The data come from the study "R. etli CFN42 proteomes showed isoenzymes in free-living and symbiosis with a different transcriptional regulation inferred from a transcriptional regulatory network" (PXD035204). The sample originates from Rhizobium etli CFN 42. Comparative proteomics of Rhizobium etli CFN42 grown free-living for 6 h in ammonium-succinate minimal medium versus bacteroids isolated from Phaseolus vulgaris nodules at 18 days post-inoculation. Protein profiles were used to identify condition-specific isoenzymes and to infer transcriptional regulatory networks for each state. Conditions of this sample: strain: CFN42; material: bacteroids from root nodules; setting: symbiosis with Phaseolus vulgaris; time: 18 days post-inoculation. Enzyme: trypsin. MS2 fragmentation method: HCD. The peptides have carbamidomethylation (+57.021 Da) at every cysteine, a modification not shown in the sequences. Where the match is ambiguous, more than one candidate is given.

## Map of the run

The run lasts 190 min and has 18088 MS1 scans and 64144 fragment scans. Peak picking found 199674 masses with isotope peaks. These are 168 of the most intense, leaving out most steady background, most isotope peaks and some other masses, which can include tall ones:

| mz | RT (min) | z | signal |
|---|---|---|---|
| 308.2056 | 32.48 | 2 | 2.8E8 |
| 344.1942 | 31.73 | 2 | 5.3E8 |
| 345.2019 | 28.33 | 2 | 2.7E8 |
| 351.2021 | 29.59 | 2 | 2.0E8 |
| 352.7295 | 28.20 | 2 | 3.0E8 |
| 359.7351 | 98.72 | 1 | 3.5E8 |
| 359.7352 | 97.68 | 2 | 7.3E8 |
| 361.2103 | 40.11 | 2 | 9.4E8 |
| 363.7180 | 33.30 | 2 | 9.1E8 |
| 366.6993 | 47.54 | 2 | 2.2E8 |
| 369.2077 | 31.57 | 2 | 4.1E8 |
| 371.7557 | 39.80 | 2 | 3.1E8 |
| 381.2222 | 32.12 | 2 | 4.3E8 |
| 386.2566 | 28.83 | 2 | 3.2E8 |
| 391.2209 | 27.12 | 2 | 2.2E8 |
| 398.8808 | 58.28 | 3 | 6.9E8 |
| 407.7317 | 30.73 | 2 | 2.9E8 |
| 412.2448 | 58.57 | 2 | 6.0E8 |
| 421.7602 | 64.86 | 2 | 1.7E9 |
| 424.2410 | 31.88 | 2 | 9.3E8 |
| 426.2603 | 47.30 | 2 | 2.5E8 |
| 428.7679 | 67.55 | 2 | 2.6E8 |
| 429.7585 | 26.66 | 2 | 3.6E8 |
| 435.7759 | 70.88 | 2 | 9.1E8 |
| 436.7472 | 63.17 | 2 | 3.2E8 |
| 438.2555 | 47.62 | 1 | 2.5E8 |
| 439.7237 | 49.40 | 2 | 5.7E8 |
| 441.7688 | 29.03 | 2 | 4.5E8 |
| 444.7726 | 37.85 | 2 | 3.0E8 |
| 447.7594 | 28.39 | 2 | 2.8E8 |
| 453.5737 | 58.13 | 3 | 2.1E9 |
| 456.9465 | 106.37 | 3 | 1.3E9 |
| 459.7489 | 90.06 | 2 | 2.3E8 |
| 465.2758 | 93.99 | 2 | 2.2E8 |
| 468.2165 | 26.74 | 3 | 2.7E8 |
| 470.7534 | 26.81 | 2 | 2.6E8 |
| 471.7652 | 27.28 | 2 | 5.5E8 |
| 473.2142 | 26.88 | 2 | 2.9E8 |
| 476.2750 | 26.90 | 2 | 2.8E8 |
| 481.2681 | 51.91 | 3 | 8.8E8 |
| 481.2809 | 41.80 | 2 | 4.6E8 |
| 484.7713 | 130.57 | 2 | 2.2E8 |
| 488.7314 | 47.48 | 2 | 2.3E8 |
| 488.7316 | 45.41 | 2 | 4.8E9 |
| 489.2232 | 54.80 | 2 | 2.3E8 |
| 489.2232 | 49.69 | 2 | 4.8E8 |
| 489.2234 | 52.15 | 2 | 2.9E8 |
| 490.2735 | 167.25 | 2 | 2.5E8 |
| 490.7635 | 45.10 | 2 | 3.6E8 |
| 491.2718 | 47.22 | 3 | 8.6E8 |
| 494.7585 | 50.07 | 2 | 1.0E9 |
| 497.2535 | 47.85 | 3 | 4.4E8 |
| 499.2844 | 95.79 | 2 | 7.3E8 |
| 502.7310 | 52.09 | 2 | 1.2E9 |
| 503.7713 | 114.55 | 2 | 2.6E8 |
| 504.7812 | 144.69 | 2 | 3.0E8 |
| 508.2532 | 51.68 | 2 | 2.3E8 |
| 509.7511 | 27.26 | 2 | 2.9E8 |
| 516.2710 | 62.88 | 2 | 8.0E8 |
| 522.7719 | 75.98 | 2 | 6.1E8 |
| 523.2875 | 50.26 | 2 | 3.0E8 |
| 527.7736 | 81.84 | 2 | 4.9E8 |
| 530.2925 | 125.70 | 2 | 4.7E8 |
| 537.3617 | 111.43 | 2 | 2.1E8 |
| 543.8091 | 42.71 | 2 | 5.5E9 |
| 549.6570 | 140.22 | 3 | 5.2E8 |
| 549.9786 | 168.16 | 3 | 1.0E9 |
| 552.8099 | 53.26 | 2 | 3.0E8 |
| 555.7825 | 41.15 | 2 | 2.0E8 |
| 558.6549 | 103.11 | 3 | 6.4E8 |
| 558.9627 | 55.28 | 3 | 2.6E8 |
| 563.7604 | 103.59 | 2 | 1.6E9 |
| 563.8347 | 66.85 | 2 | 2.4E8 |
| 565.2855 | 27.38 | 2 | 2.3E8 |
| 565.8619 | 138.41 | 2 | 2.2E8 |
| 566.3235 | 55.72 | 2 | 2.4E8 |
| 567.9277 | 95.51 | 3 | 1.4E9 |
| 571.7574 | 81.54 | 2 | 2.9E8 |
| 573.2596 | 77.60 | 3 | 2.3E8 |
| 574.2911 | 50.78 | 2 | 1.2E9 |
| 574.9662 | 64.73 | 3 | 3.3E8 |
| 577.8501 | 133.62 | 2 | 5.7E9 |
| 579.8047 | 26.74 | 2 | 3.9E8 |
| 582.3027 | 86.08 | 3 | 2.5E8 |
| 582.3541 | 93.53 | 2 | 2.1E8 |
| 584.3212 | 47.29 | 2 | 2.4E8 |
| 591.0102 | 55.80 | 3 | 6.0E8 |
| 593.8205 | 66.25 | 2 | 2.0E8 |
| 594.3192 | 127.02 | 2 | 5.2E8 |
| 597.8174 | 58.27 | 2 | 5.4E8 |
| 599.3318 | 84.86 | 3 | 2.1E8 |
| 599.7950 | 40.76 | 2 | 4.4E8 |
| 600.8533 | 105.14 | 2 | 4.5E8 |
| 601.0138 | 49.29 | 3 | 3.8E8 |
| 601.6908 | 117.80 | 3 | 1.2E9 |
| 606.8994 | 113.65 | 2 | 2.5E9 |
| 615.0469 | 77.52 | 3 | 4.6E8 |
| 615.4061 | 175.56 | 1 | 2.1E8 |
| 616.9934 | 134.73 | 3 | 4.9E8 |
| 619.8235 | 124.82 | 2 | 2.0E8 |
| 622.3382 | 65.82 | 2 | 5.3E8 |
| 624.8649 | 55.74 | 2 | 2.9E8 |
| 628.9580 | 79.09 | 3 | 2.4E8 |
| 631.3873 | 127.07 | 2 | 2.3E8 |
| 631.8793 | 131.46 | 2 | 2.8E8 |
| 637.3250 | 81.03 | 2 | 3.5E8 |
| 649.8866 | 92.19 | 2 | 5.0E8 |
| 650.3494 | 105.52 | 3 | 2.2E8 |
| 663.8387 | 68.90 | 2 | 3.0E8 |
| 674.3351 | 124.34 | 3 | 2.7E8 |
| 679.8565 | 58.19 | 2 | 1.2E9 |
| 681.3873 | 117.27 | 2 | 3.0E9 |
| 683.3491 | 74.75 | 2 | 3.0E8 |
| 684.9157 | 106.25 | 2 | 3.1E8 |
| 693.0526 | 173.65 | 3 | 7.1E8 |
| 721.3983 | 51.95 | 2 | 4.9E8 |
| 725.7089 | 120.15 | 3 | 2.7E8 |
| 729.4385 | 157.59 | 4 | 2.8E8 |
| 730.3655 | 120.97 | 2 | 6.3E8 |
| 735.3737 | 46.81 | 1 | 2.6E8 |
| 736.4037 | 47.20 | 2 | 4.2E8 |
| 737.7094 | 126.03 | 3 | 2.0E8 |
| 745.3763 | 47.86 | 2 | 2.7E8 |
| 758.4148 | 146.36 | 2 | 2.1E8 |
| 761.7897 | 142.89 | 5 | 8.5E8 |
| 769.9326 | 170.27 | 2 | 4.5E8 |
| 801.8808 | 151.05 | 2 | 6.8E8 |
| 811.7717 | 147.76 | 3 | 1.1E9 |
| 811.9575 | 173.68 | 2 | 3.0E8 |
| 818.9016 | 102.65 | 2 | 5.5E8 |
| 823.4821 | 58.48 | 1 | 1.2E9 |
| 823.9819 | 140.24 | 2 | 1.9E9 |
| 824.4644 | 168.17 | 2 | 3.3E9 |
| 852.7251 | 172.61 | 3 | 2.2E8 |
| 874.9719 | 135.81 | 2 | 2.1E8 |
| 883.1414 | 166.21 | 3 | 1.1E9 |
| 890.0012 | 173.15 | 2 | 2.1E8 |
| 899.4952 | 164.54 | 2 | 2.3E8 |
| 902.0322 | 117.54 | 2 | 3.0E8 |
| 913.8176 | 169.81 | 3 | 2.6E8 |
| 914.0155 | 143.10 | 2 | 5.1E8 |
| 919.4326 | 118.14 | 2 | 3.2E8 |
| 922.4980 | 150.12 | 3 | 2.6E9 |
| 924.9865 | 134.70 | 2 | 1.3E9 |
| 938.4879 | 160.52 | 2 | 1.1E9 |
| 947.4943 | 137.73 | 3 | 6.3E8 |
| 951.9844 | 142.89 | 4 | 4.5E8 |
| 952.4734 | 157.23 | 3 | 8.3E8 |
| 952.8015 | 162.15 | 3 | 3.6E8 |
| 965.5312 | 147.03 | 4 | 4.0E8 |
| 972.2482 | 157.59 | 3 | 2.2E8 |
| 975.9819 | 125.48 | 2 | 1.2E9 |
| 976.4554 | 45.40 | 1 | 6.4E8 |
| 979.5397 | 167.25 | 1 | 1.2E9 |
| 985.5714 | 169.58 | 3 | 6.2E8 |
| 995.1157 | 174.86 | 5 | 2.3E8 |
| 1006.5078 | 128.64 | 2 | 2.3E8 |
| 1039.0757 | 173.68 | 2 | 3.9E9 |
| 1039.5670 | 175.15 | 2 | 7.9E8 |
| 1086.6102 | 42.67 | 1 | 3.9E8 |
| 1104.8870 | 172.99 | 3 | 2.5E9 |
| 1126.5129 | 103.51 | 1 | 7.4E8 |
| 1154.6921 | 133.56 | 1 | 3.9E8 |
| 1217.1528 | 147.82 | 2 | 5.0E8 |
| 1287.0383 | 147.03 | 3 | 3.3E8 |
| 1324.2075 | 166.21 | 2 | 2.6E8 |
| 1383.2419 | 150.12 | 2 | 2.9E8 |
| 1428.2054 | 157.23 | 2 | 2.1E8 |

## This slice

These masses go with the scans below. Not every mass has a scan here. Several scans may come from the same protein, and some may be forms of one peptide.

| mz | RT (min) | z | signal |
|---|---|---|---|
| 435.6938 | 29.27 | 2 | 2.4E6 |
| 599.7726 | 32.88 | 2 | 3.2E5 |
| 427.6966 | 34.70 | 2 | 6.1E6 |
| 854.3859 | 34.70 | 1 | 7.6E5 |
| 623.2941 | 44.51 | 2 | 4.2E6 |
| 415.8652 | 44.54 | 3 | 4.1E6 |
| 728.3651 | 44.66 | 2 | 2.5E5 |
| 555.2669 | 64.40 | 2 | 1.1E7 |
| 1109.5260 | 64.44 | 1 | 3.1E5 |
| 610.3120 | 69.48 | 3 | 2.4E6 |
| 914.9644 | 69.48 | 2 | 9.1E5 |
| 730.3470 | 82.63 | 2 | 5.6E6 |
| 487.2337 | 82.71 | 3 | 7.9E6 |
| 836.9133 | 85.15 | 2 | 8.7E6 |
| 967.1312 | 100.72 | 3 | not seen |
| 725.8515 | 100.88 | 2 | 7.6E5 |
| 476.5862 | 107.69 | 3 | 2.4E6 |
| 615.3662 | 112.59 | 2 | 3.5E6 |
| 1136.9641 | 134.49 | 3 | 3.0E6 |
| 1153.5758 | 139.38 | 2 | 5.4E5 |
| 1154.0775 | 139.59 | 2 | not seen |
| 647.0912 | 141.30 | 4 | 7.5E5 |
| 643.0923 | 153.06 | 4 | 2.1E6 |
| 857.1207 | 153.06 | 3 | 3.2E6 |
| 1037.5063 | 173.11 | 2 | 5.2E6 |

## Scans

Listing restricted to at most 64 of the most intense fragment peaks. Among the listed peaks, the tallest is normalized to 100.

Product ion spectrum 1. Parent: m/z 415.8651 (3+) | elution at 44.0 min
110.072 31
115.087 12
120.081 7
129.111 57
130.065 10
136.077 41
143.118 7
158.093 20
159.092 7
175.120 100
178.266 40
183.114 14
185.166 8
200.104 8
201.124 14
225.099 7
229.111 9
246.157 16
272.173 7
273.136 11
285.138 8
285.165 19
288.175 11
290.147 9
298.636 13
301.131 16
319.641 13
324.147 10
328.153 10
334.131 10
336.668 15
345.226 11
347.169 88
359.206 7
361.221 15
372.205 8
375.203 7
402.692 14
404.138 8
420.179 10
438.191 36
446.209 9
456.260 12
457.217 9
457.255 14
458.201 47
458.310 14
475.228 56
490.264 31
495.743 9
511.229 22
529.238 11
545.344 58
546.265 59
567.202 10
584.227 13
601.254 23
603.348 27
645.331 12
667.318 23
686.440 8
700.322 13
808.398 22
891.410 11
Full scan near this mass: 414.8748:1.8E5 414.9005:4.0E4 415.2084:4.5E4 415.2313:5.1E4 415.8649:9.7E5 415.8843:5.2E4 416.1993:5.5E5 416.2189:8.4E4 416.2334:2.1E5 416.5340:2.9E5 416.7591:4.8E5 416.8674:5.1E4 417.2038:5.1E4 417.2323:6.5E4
Peak identities: 175.120 y1; 347.169 y3; 546.265 y5; 475.228 y4; 458.201 y4-NH3; 136.077 Y immonium; 438.191 b3; 110.072 H immonium; 601.254 b4; 808.398 y7; 158.093 y1-NH3; 301.131 b2; 584.227 b4-NH3; 700.322 b5; 645.331 y6; 529.238 y5-NH3; 273.136 a2; 324.147 internal WH; 420.179 b3-H2O; 457.217 y4-H2O; 290.147 y2; 229.111 y4-H2O²⁺; 200.104 internal AQ; 159.092 W immonium
Best candidate: NWHYVAQGDR
Match probability: 0.99
Protein: Transport secretion system IV, VirB9 protein (virB9a, Q2K2D9)

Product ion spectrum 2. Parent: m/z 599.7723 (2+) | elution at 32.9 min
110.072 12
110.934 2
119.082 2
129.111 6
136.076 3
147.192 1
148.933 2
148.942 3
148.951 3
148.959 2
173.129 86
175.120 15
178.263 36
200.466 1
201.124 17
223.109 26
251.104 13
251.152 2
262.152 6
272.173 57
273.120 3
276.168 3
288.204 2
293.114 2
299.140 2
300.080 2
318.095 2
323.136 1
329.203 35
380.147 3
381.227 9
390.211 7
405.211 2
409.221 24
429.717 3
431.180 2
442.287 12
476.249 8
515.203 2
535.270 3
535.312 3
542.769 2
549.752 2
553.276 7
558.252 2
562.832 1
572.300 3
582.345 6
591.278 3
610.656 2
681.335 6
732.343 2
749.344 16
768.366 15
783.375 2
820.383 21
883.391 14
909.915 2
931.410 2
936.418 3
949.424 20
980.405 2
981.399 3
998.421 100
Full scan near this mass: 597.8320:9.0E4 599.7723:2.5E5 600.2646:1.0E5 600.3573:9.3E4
Peak identities: 998.421 y8; 173.129 a2; 201.124 b2; 175.120 y1; 768.366 y6; 883.391 y7; 553.276 y4; 390.211 y3; 262.152 y2; 681.335 y5; 981.399 y8-NH3; 535.270 y4-H2O; 136.076 Y immonium; 980.405 y8-H2O; 318.095 internal DDS; 431.180 b4
Best candidate: TVDDSQYQSR
Match probability: 0.99
Protein: Probable peptide ABC transporter, substrate-binding protein (RHE_CH02099, Q2K8F3)

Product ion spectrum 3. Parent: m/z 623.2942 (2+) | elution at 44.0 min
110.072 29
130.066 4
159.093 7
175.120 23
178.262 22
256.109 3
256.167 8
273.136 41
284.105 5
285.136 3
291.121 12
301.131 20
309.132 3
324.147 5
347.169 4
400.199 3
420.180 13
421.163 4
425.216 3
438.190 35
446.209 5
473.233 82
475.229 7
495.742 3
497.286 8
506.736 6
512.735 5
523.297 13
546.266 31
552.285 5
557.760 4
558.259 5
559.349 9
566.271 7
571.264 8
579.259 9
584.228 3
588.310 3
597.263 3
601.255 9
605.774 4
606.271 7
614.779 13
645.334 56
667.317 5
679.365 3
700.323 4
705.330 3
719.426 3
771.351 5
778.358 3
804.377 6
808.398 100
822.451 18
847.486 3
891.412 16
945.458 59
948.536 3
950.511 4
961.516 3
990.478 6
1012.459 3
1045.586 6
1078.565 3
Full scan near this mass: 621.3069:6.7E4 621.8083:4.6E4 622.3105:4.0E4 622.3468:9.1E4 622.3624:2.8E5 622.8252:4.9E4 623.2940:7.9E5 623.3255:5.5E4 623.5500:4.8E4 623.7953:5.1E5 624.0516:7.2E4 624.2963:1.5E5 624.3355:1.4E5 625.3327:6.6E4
The same neutral mass as scan 1, at another charge and at about the same time. Shared peaks include scan 1's b4, b5, y1, y3, y4, y5, y6 and y7.
Peak identities: 808.398 y7; 473.233 y8²⁺; 945.458 y8; 645.334 y6; 273.136 a2; 438.190 b3; 546.266 y5; 110.072 H immonium; 175.120 y1; 301.131 b2; 614.779 prec-NH3²⁺; 420.180 b3-H2O; 601.255 b4; 475.229 y4; 566.271 y9²⁺; 159.093 W immonium; 284.105 b2-NH3; 558.259 y9-NH3²⁺ M+1; 324.147 internal WH; 700.323 b5; 347.169 y3; 557.760 y9-NH3²⁺; 421.163 b3-NH3; 400.199 internal HYV; 584.228 b4-NH3
Best candidate: NWHYVAQGDR
Match probability: 0.99
Protein: Transport secretion system IV, VirB9 protein (virB9a, Q2K2D9)
Apparently also in the isolation window: AALVSHSNFGSR [z=2] - 256.167 b3; 667.317 y6; 804.377 y7; 891.412 y8; 990.478 y9

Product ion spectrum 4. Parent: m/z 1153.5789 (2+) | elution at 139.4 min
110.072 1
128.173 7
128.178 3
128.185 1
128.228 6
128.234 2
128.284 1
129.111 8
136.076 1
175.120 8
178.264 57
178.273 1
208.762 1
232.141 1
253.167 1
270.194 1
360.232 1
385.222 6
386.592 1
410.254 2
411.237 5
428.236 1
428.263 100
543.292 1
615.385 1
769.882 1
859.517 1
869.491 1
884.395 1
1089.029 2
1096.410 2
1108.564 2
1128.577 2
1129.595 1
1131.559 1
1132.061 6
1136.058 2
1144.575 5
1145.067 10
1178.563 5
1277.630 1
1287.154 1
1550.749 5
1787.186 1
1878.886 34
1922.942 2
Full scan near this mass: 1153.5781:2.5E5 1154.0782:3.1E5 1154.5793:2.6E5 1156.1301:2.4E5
Peak identities: 428.263 y4; 1878.886 b16; 1145.067 prec-NH3²⁺; 175.120 y1; 385.222 b3; 1144.575 prec-H2O²⁺; 1178.563 y10; 411.237 y4-NH3; 1550.749 y13; 410.254 y4-H2O; 1128.577 b10; 136.076 Y immonium; 253.167 b2-NH3; 1277.630 y11; 232.141 y2; 869.491 b8; 543.292 y5; 270.194 b2
Best candidate: LRDGNTVLCVWNTAYDPVGR
Match probability: 0.99
Protein: Transport secretion system IV, VirB9 protein (virB9a, Q2K2D9)

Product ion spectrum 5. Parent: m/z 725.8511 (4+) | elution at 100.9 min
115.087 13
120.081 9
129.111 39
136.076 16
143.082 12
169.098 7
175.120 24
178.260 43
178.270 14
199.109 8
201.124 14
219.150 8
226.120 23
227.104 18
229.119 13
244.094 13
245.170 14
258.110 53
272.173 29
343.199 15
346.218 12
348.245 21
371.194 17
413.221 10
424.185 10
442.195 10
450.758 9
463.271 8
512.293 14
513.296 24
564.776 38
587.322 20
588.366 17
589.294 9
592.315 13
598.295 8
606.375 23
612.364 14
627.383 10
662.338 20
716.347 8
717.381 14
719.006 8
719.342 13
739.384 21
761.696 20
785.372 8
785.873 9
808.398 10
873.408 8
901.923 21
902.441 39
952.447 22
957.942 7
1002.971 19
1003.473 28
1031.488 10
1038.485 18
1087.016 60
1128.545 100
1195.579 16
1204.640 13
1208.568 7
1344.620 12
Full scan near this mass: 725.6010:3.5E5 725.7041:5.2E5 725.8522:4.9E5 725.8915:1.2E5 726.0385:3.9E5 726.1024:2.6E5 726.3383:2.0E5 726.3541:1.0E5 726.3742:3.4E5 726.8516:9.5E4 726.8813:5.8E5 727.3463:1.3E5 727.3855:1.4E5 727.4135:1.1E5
Peak identities: 1087.016 y20²⁺; 258.110 b3; 1003.473 y18²⁺ M+1; 175.120 y1; 952.447 y17²⁺; 901.923 y16²⁺; 1002.971 y18²⁺; 1038.485 y19²⁺; 371.194 b4; 136.076 Y immonium; 343.199 a4; 115.087 a2; 143.082 b2; 808.398 y7; 785.372 b22³⁺; 873.408 y15²⁺; 1208.568 y22²⁺
Best candidate: AADLLDQPATTGATGDRNWHYVAQGDR picked at isotope +1
Match probability: 0.99
Protein: Transport secretion system IV, VirB9 protein (virB9a, Q2K2D9)

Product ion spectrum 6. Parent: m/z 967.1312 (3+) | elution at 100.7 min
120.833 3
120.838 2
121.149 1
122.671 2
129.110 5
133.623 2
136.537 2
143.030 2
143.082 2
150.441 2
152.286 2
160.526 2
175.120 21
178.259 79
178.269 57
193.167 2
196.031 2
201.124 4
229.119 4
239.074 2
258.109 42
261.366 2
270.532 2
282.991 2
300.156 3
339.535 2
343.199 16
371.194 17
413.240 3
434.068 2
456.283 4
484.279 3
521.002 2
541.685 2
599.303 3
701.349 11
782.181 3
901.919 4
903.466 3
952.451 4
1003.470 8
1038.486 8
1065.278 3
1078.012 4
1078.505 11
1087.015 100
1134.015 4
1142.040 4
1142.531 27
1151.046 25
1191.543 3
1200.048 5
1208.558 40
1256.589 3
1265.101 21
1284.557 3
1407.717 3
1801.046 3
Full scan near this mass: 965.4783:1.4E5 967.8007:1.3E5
Peak identities: 1087.015 y20²⁺; 258.109 b3; 1208.558 y22²⁺; 1142.531 y21-NH3²⁺; 1151.046 y21²⁺; 1265.101 y23²⁺; 175.120 y1; 371.194 b4; 343.199 a4; 701.349 y11²⁺; 1078.505 y20-NH3²⁺; 1038.486 y19²⁺; 1200.048 y22-NH3²⁺; 456.283 a5; 1078.012 y20-H2O²⁺; 201.124 internal DL-CO; 1142.040 y21-H2O²⁺; 952.451 y17²⁺; 901.919 y16²⁺; 229.119 internal DL; 1256.589 y23-NH3²⁺; 413.240 internal ADLL; 300.156 internal ADL; 484.279 b5; 599.303 b6; 143.082 b2
Best candidate: AADLLDQPATTGATGDRNWHYVAQGDR
Match probability: 0.90
Protein: Transport secretion system IV, VirB9 protein (virB9a, Q2K2D9)

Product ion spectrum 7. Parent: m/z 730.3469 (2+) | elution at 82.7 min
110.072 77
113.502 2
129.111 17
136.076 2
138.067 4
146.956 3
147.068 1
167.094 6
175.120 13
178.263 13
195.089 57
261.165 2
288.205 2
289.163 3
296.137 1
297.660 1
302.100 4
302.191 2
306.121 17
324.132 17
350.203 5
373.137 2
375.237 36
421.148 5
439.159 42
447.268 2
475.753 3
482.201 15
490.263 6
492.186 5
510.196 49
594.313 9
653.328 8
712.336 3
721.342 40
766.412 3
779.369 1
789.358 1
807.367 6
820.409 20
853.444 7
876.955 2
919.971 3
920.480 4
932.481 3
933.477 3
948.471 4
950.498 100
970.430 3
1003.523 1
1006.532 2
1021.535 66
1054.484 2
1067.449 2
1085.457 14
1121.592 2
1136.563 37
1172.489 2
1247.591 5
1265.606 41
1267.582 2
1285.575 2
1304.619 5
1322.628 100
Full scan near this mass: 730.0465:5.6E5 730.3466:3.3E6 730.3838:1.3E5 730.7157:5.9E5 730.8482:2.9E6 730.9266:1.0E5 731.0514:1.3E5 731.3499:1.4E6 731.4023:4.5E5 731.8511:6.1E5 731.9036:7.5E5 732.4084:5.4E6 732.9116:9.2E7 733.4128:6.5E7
Peak identities: 950.498 y8; 1322.628 y12; 110.072 H immonium; 1021.535 y9; 195.089 b2; 510.196 b5; 439.159 b4; 1265.606 y11; 721.342 prec-H2O²⁺; 1136.563 y10; 375.237 y3; 324.132 b3; 306.121 b3-H2O; 482.201 a5; 1085.457 b10; 175.120 y1; 653.328 y5; 853.444 y7; 167.094 a2; 807.367 b8; 490.263 y4; 421.148 b4-H2O; 1304.619 y12-H2O; 492.186 b5-H2O; 1247.591 y11-H2O; 302.100 internal GED; 970.430 b9; 933.477 y8-NH3; 766.412 y6; 475.753 y8²⁺; 932.481 y8-H2O; 1285.575 b12; 1067.449 b10-H2O; 136.076 Y immonium; 288.205 y2; 1172.489 b11; 373.137 internal GEDA; 1003.523 y9-H2O; 779.369 a8; 296.137 a3; 789.358 b8-H2O
Best candidate: HGEDAPSLYDSLR
Match probability: 0.99
Protein: Aminomethyltransferase protein (Glycine cleavage) (RHE_CH01404, Q2KAC9)

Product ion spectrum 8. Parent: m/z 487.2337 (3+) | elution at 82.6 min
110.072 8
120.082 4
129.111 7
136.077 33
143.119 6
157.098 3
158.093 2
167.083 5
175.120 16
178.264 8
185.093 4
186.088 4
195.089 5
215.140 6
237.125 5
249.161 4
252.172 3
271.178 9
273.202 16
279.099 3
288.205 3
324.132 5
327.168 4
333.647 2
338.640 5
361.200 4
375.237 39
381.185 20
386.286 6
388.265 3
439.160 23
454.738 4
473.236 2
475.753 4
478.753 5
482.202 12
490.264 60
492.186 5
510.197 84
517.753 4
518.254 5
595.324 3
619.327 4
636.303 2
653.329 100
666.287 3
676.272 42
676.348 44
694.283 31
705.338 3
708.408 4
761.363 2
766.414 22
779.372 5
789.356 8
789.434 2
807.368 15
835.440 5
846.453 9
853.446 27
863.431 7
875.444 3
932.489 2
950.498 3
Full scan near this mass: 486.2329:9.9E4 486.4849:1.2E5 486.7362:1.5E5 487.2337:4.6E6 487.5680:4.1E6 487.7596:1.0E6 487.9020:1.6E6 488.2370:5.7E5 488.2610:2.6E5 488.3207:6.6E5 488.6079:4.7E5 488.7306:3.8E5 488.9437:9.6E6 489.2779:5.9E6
Same neutral mass as scan 7, in a different charge state and at about the same time. Recurring here: that scan's y2, y3, y4, y5, y6, y7, y8 and y8²⁺.
Peak identities: 653.329 y5; 510.197 b5; 490.264 y4; 676.272 b7-H2O; 375.237 y3; 136.077 Y immonium; 694.283 b7; 853.446 y7; 439.160 b4; 766.414 y6; 175.120 y1; 807.368 b8; 482.202 a5; 271.178 y2-NH3; 789.356 b8-H2O; 110.072 H immonium; 167.083 internal PS-H2O; 779.372 a8; 195.089 b2; 338.640 b7-H2O²⁺; 492.186 b5-H2O; 835.440 y7-H2O; 237.125 y4-NH3²⁺; 324.132 b3; 475.753 y8²⁺; 327.168 y5²⁺; 185.093 internal PS; 288.205 y2; 279.099 internal YD; 950.498 y8; 666.287 a7; 157.098 internal PS-CO; 932.489 y8-H2O; 636.303 y5-NH3; 473.236 y4-NH3; 158.093 y1-NH3
Best candidate: HGEDAPSLYDSLR
Match probability: 0.99
Protein: Aminomethyltransferase protein (Glycine cleavage) (RHE_CH01404, Q2KAC9)

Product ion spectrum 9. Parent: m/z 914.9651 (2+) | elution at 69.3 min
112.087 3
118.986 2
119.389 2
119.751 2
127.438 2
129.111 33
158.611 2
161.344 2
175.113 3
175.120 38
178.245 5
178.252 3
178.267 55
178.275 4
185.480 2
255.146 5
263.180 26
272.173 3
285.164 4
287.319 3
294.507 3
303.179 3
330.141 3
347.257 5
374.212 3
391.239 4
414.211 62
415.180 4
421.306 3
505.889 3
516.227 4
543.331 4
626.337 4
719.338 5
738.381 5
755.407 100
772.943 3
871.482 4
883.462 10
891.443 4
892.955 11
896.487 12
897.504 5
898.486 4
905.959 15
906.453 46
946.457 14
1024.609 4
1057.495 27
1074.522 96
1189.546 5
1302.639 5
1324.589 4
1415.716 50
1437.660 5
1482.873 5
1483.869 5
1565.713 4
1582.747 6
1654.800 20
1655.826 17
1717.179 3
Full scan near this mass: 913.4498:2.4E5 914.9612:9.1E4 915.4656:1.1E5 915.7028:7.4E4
Peak identities: 755.407 b7; 1074.522 y11; 414.211 b4; 1415.716 y14; 906.453 prec-NH3²⁺; 175.120 y1; 1057.495 y11-NH3; 1654.800 b17; 905.959 prec-H2O²⁺; 946.457 y10; 883.462 b8; 738.381 b7-NH3; 1302.639 y13; 1189.546 y12; 330.141 y3-NH3; 112.087 R-NH3 immonium
Best candidate: RAADLLDQPATTGATGDR
Match probability: 0.90
Protein: Transport secretion system IV, VirB9 protein (virB9a, Q2K2D9)

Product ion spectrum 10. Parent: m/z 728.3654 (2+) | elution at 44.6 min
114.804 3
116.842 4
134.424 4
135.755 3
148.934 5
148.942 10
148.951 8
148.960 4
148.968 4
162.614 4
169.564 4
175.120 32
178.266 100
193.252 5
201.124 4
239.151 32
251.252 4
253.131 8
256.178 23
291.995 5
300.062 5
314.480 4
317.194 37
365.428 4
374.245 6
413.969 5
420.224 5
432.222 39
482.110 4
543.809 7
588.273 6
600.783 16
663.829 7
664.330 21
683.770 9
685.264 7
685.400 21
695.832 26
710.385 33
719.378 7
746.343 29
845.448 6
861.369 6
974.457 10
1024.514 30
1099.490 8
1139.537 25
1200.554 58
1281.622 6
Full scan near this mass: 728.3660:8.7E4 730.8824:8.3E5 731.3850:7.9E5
Peak identities: 1200.554 y11; 432.222 y4; 317.194 y3; 710.385 b6; 239.151 b2-NH3; 175.120 y1; 1024.514 b9; 746.343 y7; 1139.537 b10; 256.178 b2; 600.783 y11²⁺; 974.457 y9; 861.369 y8; 1281.622 b12
Best candidate: VRPEIDQADDAAR
Match probability: 0.99
Protein: Uncharacterized protein (GGE46_005697, A0A7W7EH25)

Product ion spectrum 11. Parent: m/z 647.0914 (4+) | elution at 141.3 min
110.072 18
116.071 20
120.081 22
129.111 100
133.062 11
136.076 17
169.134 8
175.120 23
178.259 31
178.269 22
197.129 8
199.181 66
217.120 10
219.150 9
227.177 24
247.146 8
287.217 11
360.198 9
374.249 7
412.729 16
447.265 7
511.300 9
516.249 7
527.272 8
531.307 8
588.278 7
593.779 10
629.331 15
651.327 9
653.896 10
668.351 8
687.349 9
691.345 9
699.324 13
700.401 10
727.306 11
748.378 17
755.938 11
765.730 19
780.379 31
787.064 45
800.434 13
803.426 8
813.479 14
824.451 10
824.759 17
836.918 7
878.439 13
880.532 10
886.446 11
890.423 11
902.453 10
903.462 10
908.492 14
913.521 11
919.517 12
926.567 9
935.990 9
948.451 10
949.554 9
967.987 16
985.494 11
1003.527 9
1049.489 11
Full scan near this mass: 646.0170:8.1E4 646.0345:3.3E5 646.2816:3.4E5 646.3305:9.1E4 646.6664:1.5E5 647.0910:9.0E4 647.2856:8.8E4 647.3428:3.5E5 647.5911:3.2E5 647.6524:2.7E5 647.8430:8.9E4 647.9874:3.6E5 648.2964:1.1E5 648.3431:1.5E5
Peak identities: 199.181 a2; 787.064 y19³⁺; 780.379 y12²⁺; 227.177 b2; 175.120 y1; 110.072 H immonium; 748.378 y12-CH4SO²⁺; 136.076 Y immonium; 824.759 y20³⁺; 967.987 y15²⁺; 1049.489 y8; 913.521 b8; 985.494 y8-CH4SO; 700.401 b12²⁺; 903.462 y7 M+1; 593.779 y9²⁺; 902.453 y7; 691.345 y16³⁺; 935.990 y15-CH4SO²⁺; 531.307 y4; 836.918 y13²⁺
Best candidate: LLLSSHYVLPLYHM[Oxidation]DQQWVAR
Match probability: 0.99
Protein: Probable peptide ABC transporter, substrate-binding protein (RHE_CH02099, Q2K8F3)

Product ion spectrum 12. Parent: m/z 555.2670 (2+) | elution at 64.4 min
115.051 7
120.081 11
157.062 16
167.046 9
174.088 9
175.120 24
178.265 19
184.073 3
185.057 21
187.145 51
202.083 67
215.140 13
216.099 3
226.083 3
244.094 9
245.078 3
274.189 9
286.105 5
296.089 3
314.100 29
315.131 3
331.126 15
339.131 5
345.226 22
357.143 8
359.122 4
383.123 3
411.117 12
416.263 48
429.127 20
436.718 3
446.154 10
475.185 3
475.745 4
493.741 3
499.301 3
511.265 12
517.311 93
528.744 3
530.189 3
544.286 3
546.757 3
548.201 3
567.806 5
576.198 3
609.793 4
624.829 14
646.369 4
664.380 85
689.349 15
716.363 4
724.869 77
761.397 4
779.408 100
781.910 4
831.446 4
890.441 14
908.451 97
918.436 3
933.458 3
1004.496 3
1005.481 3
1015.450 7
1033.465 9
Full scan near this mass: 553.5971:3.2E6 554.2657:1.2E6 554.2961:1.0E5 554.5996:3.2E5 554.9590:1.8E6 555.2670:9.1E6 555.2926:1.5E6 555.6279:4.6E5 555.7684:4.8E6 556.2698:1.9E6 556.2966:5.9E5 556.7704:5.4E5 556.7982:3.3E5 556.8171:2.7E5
Peak identities: 779.408 y7; 908.451 y8; 517.311 y5; 664.380 y6; 202.083 b2; 416.263 y4; 314.100 b3-NH3; 175.120 y1; 345.226 y3; 185.057 b2-NH3; 429.127 b4-NH3; 331.126 b3; 890.441 y8-H2O; 120.081 F immonium; 446.154 b4; 174.088 a2; 274.189 y2; 244.094 internal NE; 359.122 internal NED; 646.369 y6-H2O; 761.397 y7-H2O; 216.099 internal NE-CO; 499.301 y5-H2O; 576.198 b5-NH3; 546.757 prec-NH3²⁺; 245.078 internal ED; 184.073 b2-H2O; 226.083 internal NE-H2O
Best candidate: SNEDFTAAVR
Match probability: 0.99
Protein: Probable peptide ABC transporter, substrate-binding protein (RHE_CH02099, Q2K8F3)

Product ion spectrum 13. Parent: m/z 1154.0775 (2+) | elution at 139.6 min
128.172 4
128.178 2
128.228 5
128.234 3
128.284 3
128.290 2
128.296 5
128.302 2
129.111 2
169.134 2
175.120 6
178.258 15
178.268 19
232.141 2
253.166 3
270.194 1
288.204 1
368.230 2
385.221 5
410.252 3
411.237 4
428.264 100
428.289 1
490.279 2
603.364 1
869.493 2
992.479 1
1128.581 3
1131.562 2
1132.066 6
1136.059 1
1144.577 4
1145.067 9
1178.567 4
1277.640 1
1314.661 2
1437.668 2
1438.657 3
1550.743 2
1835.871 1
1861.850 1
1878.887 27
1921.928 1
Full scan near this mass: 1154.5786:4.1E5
Peak identities: 428.264 y4; 1878.887 b16; 1145.067 prec-NH3²⁺; 175.120 y1; 385.221 b3; 1178.567 y10; 411.237 y4-NH3; 1144.577 prec-H2O²⁺; 253.166 b2-NH3; 1128.581 b10; 410.252 y4-H2O; 1437.668 y12; 232.141 y2; 1314.661 b11; 1550.743 y13; 869.493 b8; 1277.640 y11; 1921.928 y17; 270.194 b2; 1861.850 b16-NH3; 992.479 y9
Best candidate: LRDGNTVLCVWNTAYDPVGR picked at isotope +1
Match probability: 0.99
Protein: Transport secretion system IV, VirB9 protein (virB9a, Q2K2D9)

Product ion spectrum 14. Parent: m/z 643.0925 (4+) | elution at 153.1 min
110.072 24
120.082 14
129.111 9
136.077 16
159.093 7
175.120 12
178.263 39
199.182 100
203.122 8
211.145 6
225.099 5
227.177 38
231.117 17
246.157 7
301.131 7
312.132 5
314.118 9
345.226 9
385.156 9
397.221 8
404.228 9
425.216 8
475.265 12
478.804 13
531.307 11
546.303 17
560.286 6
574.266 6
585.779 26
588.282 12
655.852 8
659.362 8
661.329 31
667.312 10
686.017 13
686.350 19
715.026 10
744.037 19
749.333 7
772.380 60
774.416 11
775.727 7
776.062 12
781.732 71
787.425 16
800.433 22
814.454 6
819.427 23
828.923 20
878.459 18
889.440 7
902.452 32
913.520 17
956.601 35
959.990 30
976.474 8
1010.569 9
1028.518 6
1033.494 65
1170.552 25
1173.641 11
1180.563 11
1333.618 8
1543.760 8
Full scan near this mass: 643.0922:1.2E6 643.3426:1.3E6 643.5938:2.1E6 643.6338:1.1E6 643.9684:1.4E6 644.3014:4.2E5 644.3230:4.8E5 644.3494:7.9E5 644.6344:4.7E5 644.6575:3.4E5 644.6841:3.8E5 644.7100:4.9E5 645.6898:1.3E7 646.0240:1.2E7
Against scan 11, this peptide measures about 16.00 Da lighter. Recurring here: scan 11's b2, b8, y1, y4 and y7. Shifted by that mass, divided by the ion's charge: that scan's y8 to 1033.494, y9²⁺ to 585.779, y12²⁺ to 772.380, y13²⁺ to 828.923, y15²⁺ to 959.990.
Peak identities: 199.182 a2; 781.732 y19³⁺; 1033.494 y8; 772.380 y12²⁺; 227.177 b2; 902.452 y7; 959.990 y15²⁺; 585.779 y9²⁺; 1170.552 y9; 110.072 H immonium; 819.427 y20³⁺; 828.923 y13²⁺; 744.037 y18³⁺; 686.350 y16³⁺ M+1; 878.459 y14²⁺; 913.520 b8; 787.425 y6; 136.077 Y immonium; 686.017 y16³⁺; 175.120 y1; 531.307 y4; 667.312 y10²⁺; 715.026 y17³⁺; 345.226 y3; 659.362 y5; 425.216 internal LSSH; 1333.618 y10; 1543.760 y12; 301.131 internal HY; 159.093 W immonium; 246.157 y2; 211.145 internal LP; 814.454 b7; 1028.518 y16²⁺; 312.132 internal SSH; 225.099 internal SH
Best candidate: LLLSSHYVLPLYHMDQQWVAR
Match probability: 0.99
Protein: Probable peptide ABC transporter, substrate-binding protein (RHE_CH02099, Q2K8F3)
Apparently also in the isolation window: EMAAFAQFGSDLDAATQR [z=3] - 404.228 y3; 475.265 y4; 546.303 y5; 661.329 y6; 749.333 b7; 774.416 y7; 889.440 y8; 976.474 y9; 1180.563 y11

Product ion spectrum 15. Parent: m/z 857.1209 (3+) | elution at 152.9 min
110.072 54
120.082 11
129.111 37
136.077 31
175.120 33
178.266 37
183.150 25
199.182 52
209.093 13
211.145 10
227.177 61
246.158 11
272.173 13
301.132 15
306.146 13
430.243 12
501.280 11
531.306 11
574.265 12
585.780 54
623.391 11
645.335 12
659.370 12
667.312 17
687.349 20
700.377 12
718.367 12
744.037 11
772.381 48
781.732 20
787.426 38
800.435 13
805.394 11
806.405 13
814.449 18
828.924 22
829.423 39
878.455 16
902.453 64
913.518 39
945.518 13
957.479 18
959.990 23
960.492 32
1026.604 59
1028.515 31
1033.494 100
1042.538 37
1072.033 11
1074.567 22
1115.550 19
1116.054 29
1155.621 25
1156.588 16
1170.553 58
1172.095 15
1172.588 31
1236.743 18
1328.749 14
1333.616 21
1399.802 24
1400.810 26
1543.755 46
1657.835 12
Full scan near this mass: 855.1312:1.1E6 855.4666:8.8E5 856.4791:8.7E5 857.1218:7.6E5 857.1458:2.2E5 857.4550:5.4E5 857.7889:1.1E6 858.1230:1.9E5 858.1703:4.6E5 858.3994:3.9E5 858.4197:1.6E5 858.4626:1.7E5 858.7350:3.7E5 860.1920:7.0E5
Same neutral mass as scan 14, at another charge and at about the same time. The peaks in common include scan 14's y12, y12²⁺, y13²⁺, y14²⁺, y15²⁺, y16²⁺, y18³⁺ and y19³⁺.
Peak identities: 1033.494 y8; 902.453 y7; 227.177 b2; 1026.604 b9; 1170.553 y9; 585.780 y9²⁺; 110.072 H immonium; 199.182 a2; 772.381 y12²⁺; 1543.755 y12; 913.518 b8; 829.423 y13²⁺ M+1; 787.426 y6; 175.120 y1; 960.492 y15²⁺ M+1; 1172.588 y19²⁺ M+1; 136.077 Y immonium; 1028.515 y16²⁺; 1116.054 y18²⁺ M+1; 1400.810 b12 M+1; 183.150 internal LP-CO; 1399.802 b12; 959.990 y15²⁺; 828.924 y13²⁺; 1333.616 y10; 781.732 y19³⁺; 1115.550 y18²⁺; 814.449 b7; 1236.743 b11; 667.312 y10²⁺; 878.455 y14²⁺; 1172.095 y19²⁺; 301.132 internal HY; 659.370 y5; 744.037 y18³⁺; 246.158 y2; 531.306 y4; 1072.033 y17²⁺; 211.145 internal LP
Best candidate: LLLSSHYVLPLYHMDQQWVAR
Match probability: 0.99
Protein: Probable peptide ABC transporter, substrate-binding protein (RHE_CH02099, Q2K8F3)

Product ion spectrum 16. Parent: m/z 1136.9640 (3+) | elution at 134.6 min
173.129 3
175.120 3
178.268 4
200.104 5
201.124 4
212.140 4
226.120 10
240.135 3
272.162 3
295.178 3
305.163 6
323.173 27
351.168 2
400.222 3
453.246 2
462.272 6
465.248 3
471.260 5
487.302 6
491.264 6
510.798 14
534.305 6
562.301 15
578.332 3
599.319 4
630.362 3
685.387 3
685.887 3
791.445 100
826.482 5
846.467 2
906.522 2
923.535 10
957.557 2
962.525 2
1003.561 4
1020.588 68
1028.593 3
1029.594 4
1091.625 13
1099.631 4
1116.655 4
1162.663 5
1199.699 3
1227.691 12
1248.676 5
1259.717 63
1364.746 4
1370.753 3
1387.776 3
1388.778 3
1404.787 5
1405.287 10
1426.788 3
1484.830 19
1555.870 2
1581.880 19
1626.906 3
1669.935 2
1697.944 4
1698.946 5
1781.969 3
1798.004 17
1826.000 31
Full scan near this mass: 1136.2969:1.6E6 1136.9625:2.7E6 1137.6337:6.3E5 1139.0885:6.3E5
Peak identities: none
Best candidate: none found
A peptide near this m/z would explain some peaks: SLAQAQPTPRPTPPIAAQPPQPAAPPPIEAAGLR [z=3] - 175.120 y1; 201.124 b2; 272.162 b3; 400.222 b4; 471.260 b5; 487.302 y5; 599.319 b6; 826.482 y8; 923.535 y9; 1020.588 y10; 1091.625 y11; 1162.663 y12; 1248.676 b12; 1259.717 y13; 1387.776 y14; 1484.830 y15; 1581.880 y16; 1626.906 b16; 1697.944 b17; 1826.000 b18

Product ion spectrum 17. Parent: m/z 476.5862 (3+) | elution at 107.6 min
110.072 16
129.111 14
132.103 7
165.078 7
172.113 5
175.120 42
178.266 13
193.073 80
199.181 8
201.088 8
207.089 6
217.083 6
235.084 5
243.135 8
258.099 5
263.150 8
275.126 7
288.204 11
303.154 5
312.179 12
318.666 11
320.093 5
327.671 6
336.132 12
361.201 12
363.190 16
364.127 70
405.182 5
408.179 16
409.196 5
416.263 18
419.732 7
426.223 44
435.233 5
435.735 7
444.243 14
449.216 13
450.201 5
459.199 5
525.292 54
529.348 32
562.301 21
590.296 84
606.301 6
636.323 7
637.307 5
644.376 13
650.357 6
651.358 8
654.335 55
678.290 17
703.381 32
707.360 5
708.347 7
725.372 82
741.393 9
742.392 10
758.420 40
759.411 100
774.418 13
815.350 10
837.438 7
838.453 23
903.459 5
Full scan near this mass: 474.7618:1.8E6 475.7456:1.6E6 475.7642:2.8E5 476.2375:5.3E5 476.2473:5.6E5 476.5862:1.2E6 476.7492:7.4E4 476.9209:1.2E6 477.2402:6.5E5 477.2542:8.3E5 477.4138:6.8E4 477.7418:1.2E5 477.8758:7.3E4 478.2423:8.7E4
Peak identities: none
Best candidate: no confident match

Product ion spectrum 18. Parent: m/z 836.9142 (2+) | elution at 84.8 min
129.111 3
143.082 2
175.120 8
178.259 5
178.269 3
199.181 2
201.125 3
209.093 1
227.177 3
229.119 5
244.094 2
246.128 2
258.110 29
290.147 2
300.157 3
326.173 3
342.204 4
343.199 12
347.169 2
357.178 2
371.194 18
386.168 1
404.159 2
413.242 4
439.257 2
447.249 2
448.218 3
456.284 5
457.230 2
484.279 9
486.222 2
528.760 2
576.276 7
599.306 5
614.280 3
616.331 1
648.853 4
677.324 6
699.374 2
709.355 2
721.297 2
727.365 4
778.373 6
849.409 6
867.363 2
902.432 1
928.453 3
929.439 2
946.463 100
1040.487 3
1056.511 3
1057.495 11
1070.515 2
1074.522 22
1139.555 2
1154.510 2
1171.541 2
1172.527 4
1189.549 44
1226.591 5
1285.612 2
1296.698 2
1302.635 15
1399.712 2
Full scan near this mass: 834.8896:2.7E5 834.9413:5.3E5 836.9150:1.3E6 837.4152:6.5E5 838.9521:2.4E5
Against scan 9, the neutral mass is about 156.10 Da lighter. Shared peaks include that scan's y1, y10, y11, y12 and y13. Shifted by that mass: that scan's b4 to 258.110 (b3 here), b7 to 599.306 (b6 here), b8 to 727.365 (b7 here).
Peak identities: 946.463 y10; 1189.549 y12; 258.110 b3; 1074.522 y11; 371.194 b4; 1302.635 y13; 343.199 a4; 1057.495 y11-NH3; 484.279 b5; 175.120 y1; 576.276 y6; 677.324 y7; 778.373 y8; 849.409 y9; 456.284 a5; 599.306 b6; 229.119 internal DL; 1172.527 y12-NH3; 413.242 internal ADLL; 342.204 internal DLL; 727.365 b7; 300.157 internal ADL; 928.453 y10-H2O; 201.125 internal DL-CO; 448.218 y4; 227.177 internal LL; 1056.511 y11-H2O; 929.439 y10-NH3; 347.169 y3; 699.374 a7; 528.760 y11-H2O²⁺; 709.355 b7-H2O; 290.147 y2; 357.178 internal LDQ; 199.181 internal LL-CO; 244.094 internal DQ; 457.230 internal DLLD; 143.082 b2; 1171.541 y12-H2O; 1285.612 y13-NH3
Best candidate: AADLLDQPATTGATGDR
Match probability: 0.99
Protein: Transport secretion system IV, VirB9 protein (virB9a, Q2K2D9)

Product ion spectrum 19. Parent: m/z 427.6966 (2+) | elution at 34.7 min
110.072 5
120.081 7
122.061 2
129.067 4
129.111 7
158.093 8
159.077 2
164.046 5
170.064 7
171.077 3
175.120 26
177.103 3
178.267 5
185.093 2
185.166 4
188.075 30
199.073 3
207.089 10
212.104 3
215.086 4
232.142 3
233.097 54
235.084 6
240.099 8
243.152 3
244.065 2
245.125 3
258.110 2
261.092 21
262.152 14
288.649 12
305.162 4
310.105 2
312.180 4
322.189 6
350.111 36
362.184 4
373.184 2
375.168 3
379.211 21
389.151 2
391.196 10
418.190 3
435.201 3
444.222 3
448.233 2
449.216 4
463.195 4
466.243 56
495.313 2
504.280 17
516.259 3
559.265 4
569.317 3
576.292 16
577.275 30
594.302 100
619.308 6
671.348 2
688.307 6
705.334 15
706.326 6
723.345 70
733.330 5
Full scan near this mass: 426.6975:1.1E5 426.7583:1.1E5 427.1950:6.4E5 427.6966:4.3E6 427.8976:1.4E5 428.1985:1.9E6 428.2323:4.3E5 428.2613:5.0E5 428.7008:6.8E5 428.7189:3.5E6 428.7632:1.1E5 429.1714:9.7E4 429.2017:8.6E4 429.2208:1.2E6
Peak identities: 594.302 y5; 723.345 y6; 466.243 y4; 233.097 a2; 577.275 y5-NH3; 175.120 y1; 379.211 y3; 261.092 b2; 576.292 y5-H2O; 705.334 y6-H2O; 288.649 y5-H2O²⁺; 158.093 y1-NH3; 240.099 internal EQ-H2O; 120.081 F immonium; 706.326 y6-NH3; 322.189 y2; 449.216 y4-NH3; 362.184 y3-NH3; 305.162 y2-NH3; 258.110 internal EQ; 389.151 b3; 448.233 y4-H2O
Best candidate: MEQSGFR
Match probability: 0.99
Protein: Hypothetical conserved protein (RHE_CH02430, Q2K7H8)

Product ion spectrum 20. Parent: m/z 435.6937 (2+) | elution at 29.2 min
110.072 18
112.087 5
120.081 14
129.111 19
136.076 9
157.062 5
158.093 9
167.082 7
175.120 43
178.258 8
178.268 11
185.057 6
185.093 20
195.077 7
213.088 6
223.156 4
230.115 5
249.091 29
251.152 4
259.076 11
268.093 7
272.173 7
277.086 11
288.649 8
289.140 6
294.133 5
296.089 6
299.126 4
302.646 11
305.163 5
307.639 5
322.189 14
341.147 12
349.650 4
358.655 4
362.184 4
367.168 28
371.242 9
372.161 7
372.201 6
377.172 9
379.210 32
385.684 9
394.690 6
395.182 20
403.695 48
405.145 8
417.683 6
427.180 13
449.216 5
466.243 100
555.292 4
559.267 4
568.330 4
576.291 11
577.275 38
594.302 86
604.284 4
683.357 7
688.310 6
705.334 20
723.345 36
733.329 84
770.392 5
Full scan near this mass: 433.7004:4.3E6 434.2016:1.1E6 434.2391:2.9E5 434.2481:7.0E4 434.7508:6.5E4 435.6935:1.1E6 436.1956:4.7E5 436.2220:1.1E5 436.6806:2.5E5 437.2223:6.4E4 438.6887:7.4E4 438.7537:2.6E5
Compared with scan 19, the neutral mass is about 15.99 Da heavier. Recurring here: that scan's y1, y2, y3, y4, y5 and y6. Moved by the same mass: that scan's b2 to 277.086, b3 to 405.145.
Peak identities: 466.243 y4; 594.302 y5; 403.695 prec-CH4SO²⁺; 175.120 y1; 577.275 y5-NH3; 723.345 y6; 379.210 y3; 249.091 a2; 705.334 y6-H2O; 120.081 F immonium; 322.189 y2; 427.180 prec-NH3²⁺; 341.147 b3-CH4SO; 259.076 b2-H2O; 277.086 b2; 576.291 y5-H2O; 158.093 y1-NH3; 405.145 b3; 288.649 y5-H2O²⁺; 213.088 b2-CH4SO; 289.140 y5-NH3²⁺; 305.163 y2-NH3; 112.087 R-NH3 immonium; 449.216 y4-NH3; 362.184 y3-NH3
Best candidate: M[Oxidation]EQSGFR
Match probability: 0.99
Protein: Hypothetical conserved protein (RHE_CH02430, Q2K7H8)

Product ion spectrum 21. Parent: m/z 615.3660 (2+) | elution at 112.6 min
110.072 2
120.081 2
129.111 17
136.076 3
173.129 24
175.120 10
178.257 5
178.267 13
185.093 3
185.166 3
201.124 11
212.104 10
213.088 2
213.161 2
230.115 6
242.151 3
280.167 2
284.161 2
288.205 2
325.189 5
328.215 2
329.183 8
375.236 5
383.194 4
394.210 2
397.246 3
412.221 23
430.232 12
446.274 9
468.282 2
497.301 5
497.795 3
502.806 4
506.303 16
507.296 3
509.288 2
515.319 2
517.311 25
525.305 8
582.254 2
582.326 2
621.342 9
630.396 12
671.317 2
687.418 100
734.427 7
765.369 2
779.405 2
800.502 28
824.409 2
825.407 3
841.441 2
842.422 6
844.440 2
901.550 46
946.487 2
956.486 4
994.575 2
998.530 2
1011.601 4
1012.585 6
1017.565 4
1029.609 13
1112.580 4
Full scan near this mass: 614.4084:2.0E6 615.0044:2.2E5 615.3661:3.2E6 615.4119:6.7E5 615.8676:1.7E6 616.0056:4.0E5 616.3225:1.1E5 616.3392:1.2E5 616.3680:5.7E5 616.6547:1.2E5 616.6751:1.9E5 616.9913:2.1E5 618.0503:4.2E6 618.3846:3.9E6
Peak identities: 687.418 y7; 901.550 y9; 800.502 y8; 517.311 y5; 173.129 a2; 412.221 b4-H2O; 506.303 y10-H2O²⁺; 1029.609 y10; 630.396 y6; 430.232 b4; 201.124 b2; 175.120 y1; 212.104 internal QT-H2O; 446.274 y4; 525.305 b5-H2O; 329.183 b3; 230.115 internal QT; 1012.585 y10-NH3; 375.236 y3; 1011.601 y10-H2O; 242.151 internal LQ; 582.326 b6-H2O; 288.205 y2
Best candidate: SLQTIGIAASIR
Match probability: 0.99
Protein: Probable peptide ABC transporter, substrate-binding protein (RHE_CH02099, Q2K8F3)

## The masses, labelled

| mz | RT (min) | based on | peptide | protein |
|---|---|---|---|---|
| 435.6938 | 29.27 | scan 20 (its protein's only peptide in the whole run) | M[Oxidation]EQSGFR | Hypothetical conserved protein (Q2K7H8) (rests on one peptide) |
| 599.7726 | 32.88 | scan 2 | TVDDSQYQSR | Probable peptide ABC transporter, substrate-binding protein (Q2K8F3) |
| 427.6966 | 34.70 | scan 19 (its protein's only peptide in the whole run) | MEQSGFR | Hypothetical conserved protein (Q2K7H8) (rests on one peptide) |
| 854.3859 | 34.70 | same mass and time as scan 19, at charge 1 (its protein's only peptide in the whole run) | MEQSGFR | Hypothetical conserved protein (Q2K7H8) (rests on one peptide) |
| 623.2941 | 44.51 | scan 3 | NWHYVAQGDR | virB9a |
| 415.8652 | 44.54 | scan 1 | NWHYVAQGDR | virB9a |
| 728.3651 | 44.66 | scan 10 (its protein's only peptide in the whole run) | VRPEIDQADDAAR | Uncharacterized protein (A0A7W7EH25) (rests on one peptide) |
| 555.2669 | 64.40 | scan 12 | SNEDFTAAVR | Probable peptide ABC transporter, substrate-binding protein (Q2K8F3) |
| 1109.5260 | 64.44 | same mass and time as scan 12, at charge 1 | SNEDFTAAVR | Probable peptide ABC transporter, substrate-binding protein (Q2K8F3) |
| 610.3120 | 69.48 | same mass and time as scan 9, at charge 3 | RAADLLDQPATTGATGDR | virB9a |
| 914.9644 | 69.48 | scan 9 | RAADLLDQPATTGATGDR | virB9a |
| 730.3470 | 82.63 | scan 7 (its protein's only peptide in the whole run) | HGEDAPSLYDSLR | Aminomethyltransferase protein (Glycine cleavage) (Q2KAC9) (rests on one peptide) |
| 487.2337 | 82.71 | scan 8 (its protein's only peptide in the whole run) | HGEDAPSLYDSLR | Aminomethyltransferase protein (Glycine cleavage) (Q2KAC9) (rests on one peptide) |
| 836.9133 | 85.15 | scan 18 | AADLLDQPATTGATGDR | virB9a |
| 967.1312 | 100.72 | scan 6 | AADLLDQPATTGATGDRNWHYVAQGDR | virB9a |
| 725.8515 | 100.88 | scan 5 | AADLLDQPATTGATGDRNWHYVAQGDR picked at isotope +1 | virB9a |
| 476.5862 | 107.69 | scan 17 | unlabelled | - |
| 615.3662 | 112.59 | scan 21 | SLQTIGIAASIR | Probable peptide ABC transporter, substrate-binding protein (Q2K8F3) |
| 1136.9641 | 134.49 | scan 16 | unlabelled | - |
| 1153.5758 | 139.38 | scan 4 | LRDGNTVLCVWNTAYDPVGR | virB9a |
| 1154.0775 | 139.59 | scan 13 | LRDGNTVLCVWNTAYDPVGR picked at isotope +1 | virB9a |
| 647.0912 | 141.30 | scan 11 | LLLSSHYVLPLYHM[Oxidation]DQQWVAR | Probable peptide ABC transporter, substrate-binding protein (Q2K8F3) |
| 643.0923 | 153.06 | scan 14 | LLLSSHYVLPLYHMDQQWVAR | Probable peptide ABC transporter, substrate-binding protein (Q2K8F3) |
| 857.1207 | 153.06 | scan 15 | LLLSSHYVLPLYHMDQQWVAR | Probable peptide ABC transporter, substrate-binding protein (Q2K8F3) |
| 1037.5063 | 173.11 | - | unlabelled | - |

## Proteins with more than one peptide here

- Scans 1, 3, 4, 5, 6, 9, 13 and 18: 5 peptides of Transport secretion system IV, VirB9 protein (virB9a, Q2K2D9). These scans cover residues 168-195 and 254-273 of its 293 residues.
- Scans 2, 11, 12, 14, 15 and 21: 4 peptides of Probable peptide ABC transporter, substrate-binding protein (RHE_CH02099, Q2K8F3). These scans cover residues 459-480, 540-549 and 554-574 of its 600 residues.